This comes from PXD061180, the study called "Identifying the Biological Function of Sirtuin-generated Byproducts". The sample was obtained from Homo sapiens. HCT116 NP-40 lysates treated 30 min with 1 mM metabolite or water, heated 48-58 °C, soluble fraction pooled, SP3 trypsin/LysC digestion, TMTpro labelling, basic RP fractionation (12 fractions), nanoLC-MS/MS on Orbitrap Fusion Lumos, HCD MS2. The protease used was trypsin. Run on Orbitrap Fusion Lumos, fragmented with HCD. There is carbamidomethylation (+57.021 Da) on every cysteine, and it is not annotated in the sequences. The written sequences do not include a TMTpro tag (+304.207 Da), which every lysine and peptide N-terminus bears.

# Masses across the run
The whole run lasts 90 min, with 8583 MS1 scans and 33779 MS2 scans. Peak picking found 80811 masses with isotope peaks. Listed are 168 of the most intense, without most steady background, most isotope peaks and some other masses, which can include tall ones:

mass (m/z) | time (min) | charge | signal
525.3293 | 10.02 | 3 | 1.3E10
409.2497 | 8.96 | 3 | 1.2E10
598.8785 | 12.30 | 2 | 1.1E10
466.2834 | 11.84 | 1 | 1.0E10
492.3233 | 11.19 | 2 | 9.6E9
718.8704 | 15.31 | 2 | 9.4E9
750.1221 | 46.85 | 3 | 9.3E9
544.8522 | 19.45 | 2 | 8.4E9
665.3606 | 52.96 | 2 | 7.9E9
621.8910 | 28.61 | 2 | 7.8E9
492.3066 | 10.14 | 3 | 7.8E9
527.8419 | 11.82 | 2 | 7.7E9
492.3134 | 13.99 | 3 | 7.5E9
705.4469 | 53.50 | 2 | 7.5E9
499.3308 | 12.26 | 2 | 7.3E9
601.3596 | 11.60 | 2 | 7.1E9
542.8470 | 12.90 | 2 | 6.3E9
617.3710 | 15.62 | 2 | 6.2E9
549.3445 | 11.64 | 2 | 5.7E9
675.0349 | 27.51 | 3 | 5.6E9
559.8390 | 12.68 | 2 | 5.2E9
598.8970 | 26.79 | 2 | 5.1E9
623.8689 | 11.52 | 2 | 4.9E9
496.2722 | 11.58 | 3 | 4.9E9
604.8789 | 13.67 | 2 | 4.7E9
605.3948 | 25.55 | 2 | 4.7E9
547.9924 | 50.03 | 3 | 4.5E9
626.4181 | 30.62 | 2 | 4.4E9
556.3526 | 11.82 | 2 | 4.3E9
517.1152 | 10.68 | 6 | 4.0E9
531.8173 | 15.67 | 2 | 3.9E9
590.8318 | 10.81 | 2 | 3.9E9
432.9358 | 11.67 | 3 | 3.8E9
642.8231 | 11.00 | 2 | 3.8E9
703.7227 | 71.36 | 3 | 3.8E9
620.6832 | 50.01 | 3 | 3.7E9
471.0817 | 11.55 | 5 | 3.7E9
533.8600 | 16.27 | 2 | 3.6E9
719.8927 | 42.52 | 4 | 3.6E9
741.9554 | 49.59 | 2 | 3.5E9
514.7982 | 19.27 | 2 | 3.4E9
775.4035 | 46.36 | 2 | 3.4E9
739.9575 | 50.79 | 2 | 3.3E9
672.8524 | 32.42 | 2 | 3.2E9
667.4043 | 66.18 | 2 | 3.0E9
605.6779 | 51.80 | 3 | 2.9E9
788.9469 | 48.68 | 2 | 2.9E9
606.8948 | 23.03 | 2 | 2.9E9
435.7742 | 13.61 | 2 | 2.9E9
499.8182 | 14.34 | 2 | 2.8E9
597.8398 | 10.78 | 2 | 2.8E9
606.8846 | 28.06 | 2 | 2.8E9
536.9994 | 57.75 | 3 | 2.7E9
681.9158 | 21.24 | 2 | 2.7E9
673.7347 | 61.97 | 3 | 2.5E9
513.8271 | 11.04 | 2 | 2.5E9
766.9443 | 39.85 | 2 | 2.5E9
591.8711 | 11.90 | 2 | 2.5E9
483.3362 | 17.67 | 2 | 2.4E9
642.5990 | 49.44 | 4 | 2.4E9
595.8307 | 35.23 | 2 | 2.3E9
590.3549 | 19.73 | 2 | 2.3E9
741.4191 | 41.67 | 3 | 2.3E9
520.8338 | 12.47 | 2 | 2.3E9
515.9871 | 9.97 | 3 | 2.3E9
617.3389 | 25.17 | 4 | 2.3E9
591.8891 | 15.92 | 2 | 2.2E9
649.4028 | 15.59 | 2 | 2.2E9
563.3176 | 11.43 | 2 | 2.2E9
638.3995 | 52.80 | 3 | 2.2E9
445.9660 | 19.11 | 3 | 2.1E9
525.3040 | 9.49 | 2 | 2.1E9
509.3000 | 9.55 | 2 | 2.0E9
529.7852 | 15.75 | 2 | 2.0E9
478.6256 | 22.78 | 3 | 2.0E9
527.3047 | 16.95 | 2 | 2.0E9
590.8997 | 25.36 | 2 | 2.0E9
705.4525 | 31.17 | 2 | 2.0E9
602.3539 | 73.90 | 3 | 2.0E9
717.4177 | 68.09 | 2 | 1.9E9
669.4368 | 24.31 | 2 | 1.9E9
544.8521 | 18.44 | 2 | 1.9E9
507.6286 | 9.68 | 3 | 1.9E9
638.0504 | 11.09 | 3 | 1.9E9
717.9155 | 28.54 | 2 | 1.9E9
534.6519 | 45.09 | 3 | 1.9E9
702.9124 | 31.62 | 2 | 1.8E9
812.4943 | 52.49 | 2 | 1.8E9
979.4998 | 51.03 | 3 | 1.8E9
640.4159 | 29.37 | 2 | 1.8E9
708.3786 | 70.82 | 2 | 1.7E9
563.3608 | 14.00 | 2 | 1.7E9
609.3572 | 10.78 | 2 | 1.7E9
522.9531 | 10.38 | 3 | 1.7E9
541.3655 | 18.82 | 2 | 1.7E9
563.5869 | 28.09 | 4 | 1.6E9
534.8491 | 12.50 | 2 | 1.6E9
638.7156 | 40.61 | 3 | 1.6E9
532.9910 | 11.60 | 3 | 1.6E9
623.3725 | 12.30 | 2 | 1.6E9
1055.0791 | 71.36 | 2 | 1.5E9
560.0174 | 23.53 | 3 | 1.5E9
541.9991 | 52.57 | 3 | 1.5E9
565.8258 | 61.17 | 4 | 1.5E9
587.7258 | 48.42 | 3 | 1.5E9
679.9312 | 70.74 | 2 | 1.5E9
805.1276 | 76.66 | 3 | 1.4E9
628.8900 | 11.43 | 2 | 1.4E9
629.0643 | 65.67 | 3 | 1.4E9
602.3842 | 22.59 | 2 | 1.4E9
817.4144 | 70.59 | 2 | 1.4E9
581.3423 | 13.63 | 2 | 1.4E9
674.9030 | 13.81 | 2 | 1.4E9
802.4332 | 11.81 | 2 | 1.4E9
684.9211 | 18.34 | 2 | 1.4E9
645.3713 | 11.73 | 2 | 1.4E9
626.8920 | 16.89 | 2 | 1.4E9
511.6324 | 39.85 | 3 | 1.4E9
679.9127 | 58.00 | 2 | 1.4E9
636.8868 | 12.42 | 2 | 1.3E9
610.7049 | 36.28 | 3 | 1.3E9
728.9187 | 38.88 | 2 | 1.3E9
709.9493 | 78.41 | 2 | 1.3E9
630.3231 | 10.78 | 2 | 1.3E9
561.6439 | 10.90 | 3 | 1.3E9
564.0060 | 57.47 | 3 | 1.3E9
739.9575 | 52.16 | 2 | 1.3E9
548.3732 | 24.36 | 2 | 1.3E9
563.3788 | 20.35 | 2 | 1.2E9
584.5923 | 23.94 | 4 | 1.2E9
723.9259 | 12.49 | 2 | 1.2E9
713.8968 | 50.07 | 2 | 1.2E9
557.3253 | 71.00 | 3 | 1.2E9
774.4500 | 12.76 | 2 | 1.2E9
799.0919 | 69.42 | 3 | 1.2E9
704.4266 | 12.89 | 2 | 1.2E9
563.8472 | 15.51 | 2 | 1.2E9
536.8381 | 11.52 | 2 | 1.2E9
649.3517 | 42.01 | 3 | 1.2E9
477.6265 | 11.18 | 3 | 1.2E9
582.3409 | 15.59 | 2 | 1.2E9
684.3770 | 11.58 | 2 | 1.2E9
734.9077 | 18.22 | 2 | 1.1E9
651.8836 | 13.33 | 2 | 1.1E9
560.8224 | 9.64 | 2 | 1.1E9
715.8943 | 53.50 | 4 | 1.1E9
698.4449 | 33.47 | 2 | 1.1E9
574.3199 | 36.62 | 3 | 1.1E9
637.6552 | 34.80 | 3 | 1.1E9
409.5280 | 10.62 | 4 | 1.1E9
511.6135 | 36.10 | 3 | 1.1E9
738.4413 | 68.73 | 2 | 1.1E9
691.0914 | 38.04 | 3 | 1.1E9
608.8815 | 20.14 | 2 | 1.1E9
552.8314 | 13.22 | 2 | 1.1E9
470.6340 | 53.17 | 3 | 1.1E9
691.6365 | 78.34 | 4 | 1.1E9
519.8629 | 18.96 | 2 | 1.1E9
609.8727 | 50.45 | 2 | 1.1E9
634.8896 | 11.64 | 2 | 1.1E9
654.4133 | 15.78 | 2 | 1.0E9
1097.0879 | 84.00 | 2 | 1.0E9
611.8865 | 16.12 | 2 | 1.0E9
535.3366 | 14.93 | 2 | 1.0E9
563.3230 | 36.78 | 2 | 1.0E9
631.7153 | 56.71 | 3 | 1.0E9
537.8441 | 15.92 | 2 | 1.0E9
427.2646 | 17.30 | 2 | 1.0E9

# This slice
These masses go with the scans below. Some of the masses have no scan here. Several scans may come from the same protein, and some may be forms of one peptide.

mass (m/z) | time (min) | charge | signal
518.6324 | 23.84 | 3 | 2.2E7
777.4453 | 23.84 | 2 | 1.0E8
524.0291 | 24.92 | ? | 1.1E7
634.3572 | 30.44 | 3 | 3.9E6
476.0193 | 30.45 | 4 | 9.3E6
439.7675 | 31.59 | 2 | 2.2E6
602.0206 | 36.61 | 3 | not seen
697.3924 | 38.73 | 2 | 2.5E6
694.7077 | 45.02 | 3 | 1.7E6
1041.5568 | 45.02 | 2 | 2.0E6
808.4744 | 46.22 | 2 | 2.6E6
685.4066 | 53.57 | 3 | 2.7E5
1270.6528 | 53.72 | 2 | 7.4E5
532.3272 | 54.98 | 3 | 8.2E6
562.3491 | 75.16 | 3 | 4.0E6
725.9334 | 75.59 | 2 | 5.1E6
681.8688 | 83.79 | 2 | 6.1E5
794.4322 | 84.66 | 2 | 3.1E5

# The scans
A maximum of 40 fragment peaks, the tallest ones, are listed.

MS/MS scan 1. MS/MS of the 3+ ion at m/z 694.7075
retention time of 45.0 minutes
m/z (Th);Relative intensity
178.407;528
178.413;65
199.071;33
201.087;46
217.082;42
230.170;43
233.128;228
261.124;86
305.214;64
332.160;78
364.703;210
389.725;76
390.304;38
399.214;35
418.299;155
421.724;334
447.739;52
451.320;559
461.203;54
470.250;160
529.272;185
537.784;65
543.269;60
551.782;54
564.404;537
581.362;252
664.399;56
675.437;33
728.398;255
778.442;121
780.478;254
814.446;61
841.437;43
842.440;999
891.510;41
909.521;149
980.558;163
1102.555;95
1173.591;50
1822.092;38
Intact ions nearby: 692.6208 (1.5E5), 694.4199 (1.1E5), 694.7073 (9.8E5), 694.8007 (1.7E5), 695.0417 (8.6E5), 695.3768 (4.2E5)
Labelled peaks:
- y1, 451.320
- y2, 564.404
- y4, 780.478
- y5, 909.521
- y6, 980.558
- b1, 418.299
- b2, 581.362
- b3, 728.398
- b4, 842.440
- b6, 1102.555
- b7, 1173.591
- y3-18, 675.437
- y5-18, 891.510
- b3-64, 664.399
- b4-64, 778.442
- a1, 390.304
- a4, 814.446
- internal ES-18, 199.071
- internal AE, 201.087
- internal ES, 217.082
- internal PY-28, 233.128
- internal PY, 261.124
- internal PYA, 332.160
- internal PYAE, 461.203
- tag ion, 305.214
Best candidate: LYM(+15.99)NPYAESELK (very strong, 99%)
From: Intermembrane lipid transfer protein VPS13C (VPS13C, Q709C8)

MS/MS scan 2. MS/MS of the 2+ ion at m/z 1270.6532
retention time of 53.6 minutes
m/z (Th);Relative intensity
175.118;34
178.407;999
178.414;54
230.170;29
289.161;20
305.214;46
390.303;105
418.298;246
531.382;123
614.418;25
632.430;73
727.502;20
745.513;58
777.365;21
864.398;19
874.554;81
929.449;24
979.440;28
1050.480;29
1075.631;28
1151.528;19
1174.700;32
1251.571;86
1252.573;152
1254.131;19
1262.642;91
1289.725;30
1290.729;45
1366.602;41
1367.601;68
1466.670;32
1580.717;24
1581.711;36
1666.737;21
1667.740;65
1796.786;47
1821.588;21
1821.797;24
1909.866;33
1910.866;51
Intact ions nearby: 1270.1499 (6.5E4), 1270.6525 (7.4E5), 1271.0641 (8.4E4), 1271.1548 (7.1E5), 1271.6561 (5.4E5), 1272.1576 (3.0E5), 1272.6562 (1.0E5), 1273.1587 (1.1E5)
Labelled peaks:
- y1, 175.118
- y2, 289.161
- y6, 777.365
- y7, 864.398
- y11, 1251.571
- y12, 1366.602
- y15, 1666.737
- b1, 418.298
- b2, 531.382
- b3, 632.430
- b4, 745.513
- b5, 874.554
- b7, 1075.631
- b8, 1174.700
- b9, 1289.725
- b3-18, 614.418
- b4-18, 727.502
- a1, 390.303
- tag ion, 305.214
- b9 M+1, 1290.729
- y12 M+1, 1367.601
Best candidate: ILTLESNVDTTANSSCQINR (very strong, 99%)
From: Striatin (STRN, O43815)

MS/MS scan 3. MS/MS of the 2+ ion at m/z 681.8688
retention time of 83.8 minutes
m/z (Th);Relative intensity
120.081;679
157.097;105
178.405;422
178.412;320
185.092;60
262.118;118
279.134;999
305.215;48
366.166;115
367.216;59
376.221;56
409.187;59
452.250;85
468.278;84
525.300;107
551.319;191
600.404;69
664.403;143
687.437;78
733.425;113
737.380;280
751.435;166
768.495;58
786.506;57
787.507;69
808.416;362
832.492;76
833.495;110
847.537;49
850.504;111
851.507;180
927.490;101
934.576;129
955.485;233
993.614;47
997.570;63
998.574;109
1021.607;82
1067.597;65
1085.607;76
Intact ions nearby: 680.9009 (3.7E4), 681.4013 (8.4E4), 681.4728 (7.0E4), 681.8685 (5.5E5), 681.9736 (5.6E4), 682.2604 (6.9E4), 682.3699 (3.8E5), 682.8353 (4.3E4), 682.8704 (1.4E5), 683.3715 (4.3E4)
Labelled peaks:
- y2, 279.134
- y3, 366.166
- b1, 452.250
- b2, 551.319
- b3, 664.403
- b4, 751.435
- b5, 850.504
- b6, 997.570
- b3-64, 600.404
- b4-64, 687.437
- b4-18, 733.425
- b5-64, 786.506
- b5-18, 832.492
- internal SP-28, 157.097
- internal SP, 185.092
- imm(F), 120.081
- tag ion, 305.215
Best candidate: M(+15.99)VLSVFSPY (very strong, 99%)
From: Intermembrane lipid transfer protein VPS13C (VPS13C, Q709C8)

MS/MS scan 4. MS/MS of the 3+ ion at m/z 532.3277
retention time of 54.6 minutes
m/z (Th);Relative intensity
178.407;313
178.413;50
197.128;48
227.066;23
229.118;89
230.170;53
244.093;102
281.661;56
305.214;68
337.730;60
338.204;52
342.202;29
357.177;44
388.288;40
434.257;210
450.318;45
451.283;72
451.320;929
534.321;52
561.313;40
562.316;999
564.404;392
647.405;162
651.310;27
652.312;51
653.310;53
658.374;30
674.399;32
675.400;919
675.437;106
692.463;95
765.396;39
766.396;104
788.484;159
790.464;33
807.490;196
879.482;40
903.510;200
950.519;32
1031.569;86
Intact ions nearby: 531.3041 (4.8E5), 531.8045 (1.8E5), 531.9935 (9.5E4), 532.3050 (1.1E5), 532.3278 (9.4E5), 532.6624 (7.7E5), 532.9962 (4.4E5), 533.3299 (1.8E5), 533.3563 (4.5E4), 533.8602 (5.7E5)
Labelled peaks:
- y1, 451.320
- y2, 564.404
- y3, 692.463
- y4, 807.490
- b1, 434.257
- b2, 562.316
- b3, 675.400
- b4, 788.484
- b5, 903.510
- b6, 1031.569
- y3-17, 675.437
- y4-17, 790.464
- b3-17, 658.374
- a2, 534.321
- a3, 647.405
- internal LD, 229.118
- internal DQ, 244.093
- internal ILD, 342.202
- internal LDQ, 357.177
- tag ion, 305.214
Best candidate: EQILDQLK (very strong, 99%)
From: Intermembrane lipid transfer protein VPS13C (VPS13C, Q709C8)

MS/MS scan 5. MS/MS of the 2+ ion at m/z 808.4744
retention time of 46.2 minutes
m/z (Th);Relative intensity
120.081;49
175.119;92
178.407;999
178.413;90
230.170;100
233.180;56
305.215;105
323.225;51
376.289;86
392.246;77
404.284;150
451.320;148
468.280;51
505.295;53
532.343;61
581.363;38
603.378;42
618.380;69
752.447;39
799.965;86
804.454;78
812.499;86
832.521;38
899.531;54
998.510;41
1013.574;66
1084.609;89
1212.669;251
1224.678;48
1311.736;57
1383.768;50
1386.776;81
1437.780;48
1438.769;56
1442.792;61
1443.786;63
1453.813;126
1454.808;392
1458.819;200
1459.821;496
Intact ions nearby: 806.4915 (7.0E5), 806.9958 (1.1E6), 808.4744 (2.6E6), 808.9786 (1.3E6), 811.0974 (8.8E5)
Labelled peaks:
- y1, 175.119
- y8, 812.499
- y9, 899.531
- y10, 1013.574
- y11, 1084.609
- y12, 1212.669
- b1, 404.284
- b2, 532.343
- b3, 603.378
- b5, 804.454
- a1, 376.289
- precursor-17(2+), 799.965
- internal PASLV, 468.280
- tag ion, 305.215
Best candidate: VQANSPASLVGLR (very strong, 99%)
From: Syntenin-1 (SDCBP, O00560)

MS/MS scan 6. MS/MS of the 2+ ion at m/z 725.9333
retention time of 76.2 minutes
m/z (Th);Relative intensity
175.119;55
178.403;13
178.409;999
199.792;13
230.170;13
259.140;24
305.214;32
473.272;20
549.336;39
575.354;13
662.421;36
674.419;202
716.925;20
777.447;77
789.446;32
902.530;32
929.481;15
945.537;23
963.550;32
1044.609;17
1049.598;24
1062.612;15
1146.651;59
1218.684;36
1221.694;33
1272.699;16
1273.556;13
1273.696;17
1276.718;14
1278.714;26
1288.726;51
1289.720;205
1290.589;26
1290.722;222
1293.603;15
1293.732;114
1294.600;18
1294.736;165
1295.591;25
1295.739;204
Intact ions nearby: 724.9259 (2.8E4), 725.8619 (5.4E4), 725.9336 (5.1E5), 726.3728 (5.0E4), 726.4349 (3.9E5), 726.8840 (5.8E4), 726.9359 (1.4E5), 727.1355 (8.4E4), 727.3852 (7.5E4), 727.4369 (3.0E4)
Labelled peaks:
- y1, 175.119
- y5, 575.354
- y6, 674.419
- y7, 789.446
- y8, 902.530
- y9, 1049.598
- b2, 549.336
- b3, 662.421
- b4, 777.447
- b6, 963.550
- b7, 1062.612
- y2-17, 259.140
- b6-18, 945.537
- b7-18, 1044.609
- precursor-18(2+), 716.925
- tag ion, 305.214
Best candidate: PFIDVSVITR (very strong, 99%)
From: Intermembrane lipid transfer protein VPS13C (VPS13C, Q709C8)

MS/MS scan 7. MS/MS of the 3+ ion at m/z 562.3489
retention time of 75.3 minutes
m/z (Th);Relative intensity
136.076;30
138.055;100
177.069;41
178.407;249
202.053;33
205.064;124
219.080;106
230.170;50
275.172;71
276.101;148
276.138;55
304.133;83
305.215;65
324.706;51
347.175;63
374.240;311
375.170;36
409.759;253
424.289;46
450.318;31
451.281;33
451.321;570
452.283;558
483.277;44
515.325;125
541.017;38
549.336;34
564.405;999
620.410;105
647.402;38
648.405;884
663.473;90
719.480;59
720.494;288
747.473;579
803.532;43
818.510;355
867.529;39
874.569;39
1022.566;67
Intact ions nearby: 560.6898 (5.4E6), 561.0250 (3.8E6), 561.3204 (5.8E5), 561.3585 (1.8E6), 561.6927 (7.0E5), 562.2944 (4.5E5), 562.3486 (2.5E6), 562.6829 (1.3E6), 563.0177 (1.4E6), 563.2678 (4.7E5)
Labelled peaks:
- y1, 451.321
- y2, 564.405
- y3, 663.473
- y4, 720.494
- y5, 867.529
- b1, 452.283
- b2, 549.336
- b3, 648.405
- b4, 747.473
- b5, 818.510
- b7, 1022.566
- y5-64, 803.532
- y6-64, 874.569
- a1, 424.289
- a3, 620.410
- a4, 719.480
- precursor-64(3+), 541.017
- internal M(+15.99)G-28, 177.069
- internal M(+15.99)G, 205.064
- internal AM(+15.99), 219.080
- internal AM(+15.99)G, 276.101
- internal M(+15.99)GV, 304.133
- internal VAM(+15.99)G, 375.170
- tag ion, 305.215
Best candidate: FPVVAM(+15.99)GVLK (very strong, 99%)
From: Negative elongation factor C/D (NELFCD, Q8IXH7)

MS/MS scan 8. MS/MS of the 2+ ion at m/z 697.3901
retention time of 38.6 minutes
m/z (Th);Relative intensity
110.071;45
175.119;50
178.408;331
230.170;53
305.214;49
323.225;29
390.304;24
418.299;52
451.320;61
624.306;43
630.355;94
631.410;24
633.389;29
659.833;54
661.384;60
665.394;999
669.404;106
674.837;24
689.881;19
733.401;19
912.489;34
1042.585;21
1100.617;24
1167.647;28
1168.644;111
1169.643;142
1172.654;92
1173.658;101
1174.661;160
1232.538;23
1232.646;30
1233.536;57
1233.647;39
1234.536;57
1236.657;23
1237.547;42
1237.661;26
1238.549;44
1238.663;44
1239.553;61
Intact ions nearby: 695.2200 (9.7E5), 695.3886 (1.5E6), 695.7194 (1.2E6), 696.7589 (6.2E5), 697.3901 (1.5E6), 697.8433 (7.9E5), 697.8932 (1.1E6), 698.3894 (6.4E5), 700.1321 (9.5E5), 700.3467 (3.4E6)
Labelled peaks:
- y1, 175.119
- y6, 733.401
- b1, 418.299
- b3, 661.384
- y6-64, 669.404
- y8-64, 912.489
- b7-64, 1042.585
- a1, 390.304
- a3, 633.389
- precursor-64(2+), 665.394
- tag ion, 305.214
Best candidate: LQDM(+15.99)LANLR (strong, 90%)
From: Striatin (STRN, O43815)

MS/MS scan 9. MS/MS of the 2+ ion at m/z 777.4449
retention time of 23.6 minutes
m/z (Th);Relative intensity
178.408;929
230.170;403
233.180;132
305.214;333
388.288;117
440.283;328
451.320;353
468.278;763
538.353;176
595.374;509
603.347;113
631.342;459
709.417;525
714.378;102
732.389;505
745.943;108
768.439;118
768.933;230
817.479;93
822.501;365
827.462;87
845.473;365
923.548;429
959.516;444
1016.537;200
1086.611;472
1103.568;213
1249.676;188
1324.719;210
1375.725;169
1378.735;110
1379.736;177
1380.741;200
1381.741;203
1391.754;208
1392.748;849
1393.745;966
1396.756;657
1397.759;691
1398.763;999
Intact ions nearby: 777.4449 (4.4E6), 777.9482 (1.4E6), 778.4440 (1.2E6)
Labelled peaks:
- y1, 451.320
- y2, 538.353
- y3, 595.374
- y4, 709.417
- y5, 822.501
- y6, 923.548
- y7, 1086.611
- b1, 468.278
- b2, 631.342
- b3, 732.389
- b4, 845.473
- b5, 959.516
- b6, 1016.537
- b7, 1103.568
- b3-18, 714.378
- b4-18, 827.462
- a1, 440.283
- a2, 603.347
- a4, 817.479
- precursor-18(2+), 768.439
- precursor-17(2+), 768.933
- tag ion, 305.214
Best candidate: YYTLNGSK (very strong, 99%)
From: Very long-chain specific acyl-CoA dehydrogenase, mitochondrial (ACADVL, P49748)

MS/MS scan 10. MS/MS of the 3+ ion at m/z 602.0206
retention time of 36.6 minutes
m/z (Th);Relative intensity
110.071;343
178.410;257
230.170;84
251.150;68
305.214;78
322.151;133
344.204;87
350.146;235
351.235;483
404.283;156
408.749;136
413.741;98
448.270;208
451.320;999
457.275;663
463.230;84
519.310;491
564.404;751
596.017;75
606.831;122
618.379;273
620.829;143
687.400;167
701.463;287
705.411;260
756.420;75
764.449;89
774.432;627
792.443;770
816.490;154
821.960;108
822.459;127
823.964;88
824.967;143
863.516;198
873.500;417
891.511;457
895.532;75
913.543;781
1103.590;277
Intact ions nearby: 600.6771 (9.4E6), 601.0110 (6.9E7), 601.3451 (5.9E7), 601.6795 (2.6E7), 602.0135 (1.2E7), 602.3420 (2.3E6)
Labelled peaks:
- y1, 451.320
- y2, 564.404
- y3, 701.463
- y3(2+), 351.235
- y4, 816.490
- y4(2+), 408.749
- y5, 913.543
- y5(2+), 457.275
- b1, 404.283
- b2, 519.310
- b3, 618.379
- b4, 705.411
- b5, 792.443
- b6, 891.511
- b8, 1103.590
- b9(2+), 620.829
- y5-18, 895.532
- y5-18(2+), 448.270
- b4-18, 687.400
- b5-18, 774.432
- b6-18, 873.500
- a5, 764.449
- a6, 863.516
- precursor-18(3+), 596.017
- internal HL, 251.150
- internal PDH, 350.146
- internal PDHL, 463.230
- imm(H), 110.071
- tag ion, 305.214
Best candidate: VDVSSVPDHLK (very strong, 99%)
From: Intermembrane lipid transfer protein VPS13C (VPS13C, Q709C8)

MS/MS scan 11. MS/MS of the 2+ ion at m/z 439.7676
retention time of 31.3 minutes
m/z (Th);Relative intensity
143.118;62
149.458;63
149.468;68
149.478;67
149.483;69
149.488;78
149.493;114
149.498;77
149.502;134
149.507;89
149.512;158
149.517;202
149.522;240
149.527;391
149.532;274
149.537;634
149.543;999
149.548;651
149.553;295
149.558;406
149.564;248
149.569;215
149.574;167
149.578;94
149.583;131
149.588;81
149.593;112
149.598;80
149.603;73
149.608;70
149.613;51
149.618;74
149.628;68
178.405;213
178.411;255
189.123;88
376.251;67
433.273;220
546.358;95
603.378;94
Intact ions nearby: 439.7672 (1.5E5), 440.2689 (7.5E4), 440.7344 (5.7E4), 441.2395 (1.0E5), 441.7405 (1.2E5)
Labelled peaks:
- y2, 189.123
- b1, 376.251
- b2, 433.273
- b3, 546.358
- b4, 603.378
Best candidate: AGLGSGL (very weak, 35%); or AGLGSGI (very weak, 35%)
From: Very long-chain specific acyl-CoA dehydrogenase, mitochondrial (ACADVL, P49748) (or a close relative), if the peptide is right

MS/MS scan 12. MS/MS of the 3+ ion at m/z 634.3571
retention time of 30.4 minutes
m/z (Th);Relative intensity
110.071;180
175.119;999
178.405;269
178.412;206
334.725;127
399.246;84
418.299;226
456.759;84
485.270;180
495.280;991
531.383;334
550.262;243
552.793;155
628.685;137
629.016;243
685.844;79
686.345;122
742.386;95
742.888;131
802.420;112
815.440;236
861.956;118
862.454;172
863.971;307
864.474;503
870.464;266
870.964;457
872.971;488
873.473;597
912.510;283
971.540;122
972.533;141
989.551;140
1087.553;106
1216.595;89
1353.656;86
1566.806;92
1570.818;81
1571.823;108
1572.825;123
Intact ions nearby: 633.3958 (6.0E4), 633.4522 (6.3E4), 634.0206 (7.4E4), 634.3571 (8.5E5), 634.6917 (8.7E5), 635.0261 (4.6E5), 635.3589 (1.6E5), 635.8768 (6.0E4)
Labelled peaks:
- y1, 175.119
- y4, 550.262
- y8, 989.551
- y8(2+), 495.280
- y9(2+), 552.793
- y11(2+), 685.844
- y12(2+), 742.386
- b1, 418.299
- b2, 531.383
- b3(2+), 334.725
- b4(2+), 399.246
- b5, 912.510
- b5(2+), 456.759
- b6(2+), 485.270
- b12(2+), 863.971
- y6-17, 802.420
- y8-18, 971.540
- y8-17, 972.533
- y9-17, 1087.553
- y10-17, 1216.595
- y11-17, 1353.656
- precursor-17(3+), 628.685
- imm(H), 110.071
- precursor-17(3+) M+1, 629.016
- y11(2+) M+1, 686.345
- y12(2+) M+1, 742.888
- b12(2+) M+1, 864.474
Best candidate: LIHEDGIIRPYDR (very strong, 99%)
From: Intermembrane lipid transfer protein VPS13C (VPS13C, Q709C8)

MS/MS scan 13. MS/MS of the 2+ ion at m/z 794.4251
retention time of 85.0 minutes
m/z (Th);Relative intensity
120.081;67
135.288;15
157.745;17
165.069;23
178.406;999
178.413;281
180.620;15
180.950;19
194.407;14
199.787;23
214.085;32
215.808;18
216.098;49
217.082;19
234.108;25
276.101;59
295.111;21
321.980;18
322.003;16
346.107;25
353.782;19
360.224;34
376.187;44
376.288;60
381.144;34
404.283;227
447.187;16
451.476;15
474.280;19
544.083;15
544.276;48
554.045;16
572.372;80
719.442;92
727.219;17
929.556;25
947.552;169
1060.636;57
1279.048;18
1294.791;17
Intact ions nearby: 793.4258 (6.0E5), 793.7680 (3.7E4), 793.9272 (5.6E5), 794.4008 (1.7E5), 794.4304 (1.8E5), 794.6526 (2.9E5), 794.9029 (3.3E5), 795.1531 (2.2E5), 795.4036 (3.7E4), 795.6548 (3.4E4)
Labelled peaks:
- y2, 234.108
- y3, 381.144
- b1, 404.283
- b3, 572.372
- b4, 719.442
- b6, 947.552
- b7, 1060.636
- y2-18, 216.098
- y2-17, 217.082
- a1, 376.288
- internal FLD, 376.187
- internal PAFLD, 544.276
- imm(F), 120.081
Best candidate: VPAFLDLFM(+15.99)QS (very strong, 99%)
From: Negative elongation factor C/D (NELFCD, Q8IXH7)

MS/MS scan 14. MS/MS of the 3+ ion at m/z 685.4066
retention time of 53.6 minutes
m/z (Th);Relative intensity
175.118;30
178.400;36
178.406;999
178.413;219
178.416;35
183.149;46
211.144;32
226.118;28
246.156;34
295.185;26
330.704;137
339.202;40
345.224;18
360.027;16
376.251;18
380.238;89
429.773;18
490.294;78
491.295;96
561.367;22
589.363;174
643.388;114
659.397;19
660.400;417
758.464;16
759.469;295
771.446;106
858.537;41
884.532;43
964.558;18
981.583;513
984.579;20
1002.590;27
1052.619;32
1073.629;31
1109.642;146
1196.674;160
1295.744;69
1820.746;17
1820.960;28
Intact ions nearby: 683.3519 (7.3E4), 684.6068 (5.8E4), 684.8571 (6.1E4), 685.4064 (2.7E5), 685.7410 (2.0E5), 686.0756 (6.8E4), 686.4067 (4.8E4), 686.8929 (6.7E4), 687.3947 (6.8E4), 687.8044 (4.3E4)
Labelled peaks:
- y1, 175.118
- y2, 246.156
- y3, 345.224
- y6, 643.388
- y7, 771.446
- y8, 884.532
- y9, 981.583
- y9(2+), 491.295
- y10, 1052.619
- y11, 1109.642
- y12, 1196.674
- y13, 1295.744
- b1, 376.251
- b2, 490.294
- b3, 589.363
- b4, 660.400
- b5, 759.469
- b6, 858.537
- b8, 1002.590
- b9, 1073.629
- y9-17, 964.558
- b8-18, 984.579
- a3, 561.367
- internal PL-28, 183.149
- internal PL, 211.144
- internal GAP, 226.118
- internal PLQ, 339.202
Best candidate: ANVAVVSGAPLQGQLVAR (very strong, 99%)
From: Syntenin-1 (SDCBP, O00560)

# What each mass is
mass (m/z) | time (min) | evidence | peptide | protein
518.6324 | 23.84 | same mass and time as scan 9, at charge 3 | YYTLNGSK | ACADVL
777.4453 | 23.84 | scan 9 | YYTLNGSK | ACADVL
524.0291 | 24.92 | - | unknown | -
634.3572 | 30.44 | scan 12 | LIHEDGIIRPYDR | VPS13C
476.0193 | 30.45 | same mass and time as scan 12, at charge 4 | LIHEDGIIRPYDR | VPS13C
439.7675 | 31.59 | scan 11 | AGLGSGL (only a guess) | ACADVL (or a close relative), if the peptide is right
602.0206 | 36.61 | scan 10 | VDVSSVPDHLK | VPS13C
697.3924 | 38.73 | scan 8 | LQDM(+15.99)LANLR | STRN
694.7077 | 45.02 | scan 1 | LYM(+15.99)NPYAESELK | VPS13C
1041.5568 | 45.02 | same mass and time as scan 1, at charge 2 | LYM(+15.99)NPYAESELK | VPS13C
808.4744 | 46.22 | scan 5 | VQANSPASLVGLR | SDCBP
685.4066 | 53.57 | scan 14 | ANVAVVSGAPLQGQLVAR | SDCBP
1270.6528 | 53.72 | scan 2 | ILTLESNVDTTANSSCQINR | STRN
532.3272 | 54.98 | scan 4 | EQILDQLK | VPS13C
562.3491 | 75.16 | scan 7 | FPVVAM(+15.99)GVLK | NELFCD
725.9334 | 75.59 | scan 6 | PFIDVSVITR | VPS13C
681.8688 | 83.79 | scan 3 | M(+15.99)VLSVFSPY | VPS13C
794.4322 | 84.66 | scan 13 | VPAFLDLFM(+15.99)QS | NELFCD

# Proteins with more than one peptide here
- Scans 1, 3, 4, 6, 10 and 12: 6 peptides of Intermembrane lipid transfer protein VPS13C (VPS13C, Q709C8). These scans cover residues 272-279, 305-316, 1908-1918, 2764-2772, 3239-3248 and 3599-3611 of its 3753 residues.
- Scans 2 and 8: 2 peptides of Striatin (STRN, O43815). These scans cover residues 354-362 and 650-669 of its 780 residues.
- Scans 5 and 14: 2 peptides of Syntenin-1 (SDCBP, O00560). These scans cover residues 68-85 and 141-153 of its 298 residues.
- Scans 7 and 13: 2 peptides of Negative elongation factor C/D (NELFCD, Q8IXH7). These scans cover residues 330-340 and 420-429 of its 590 residues.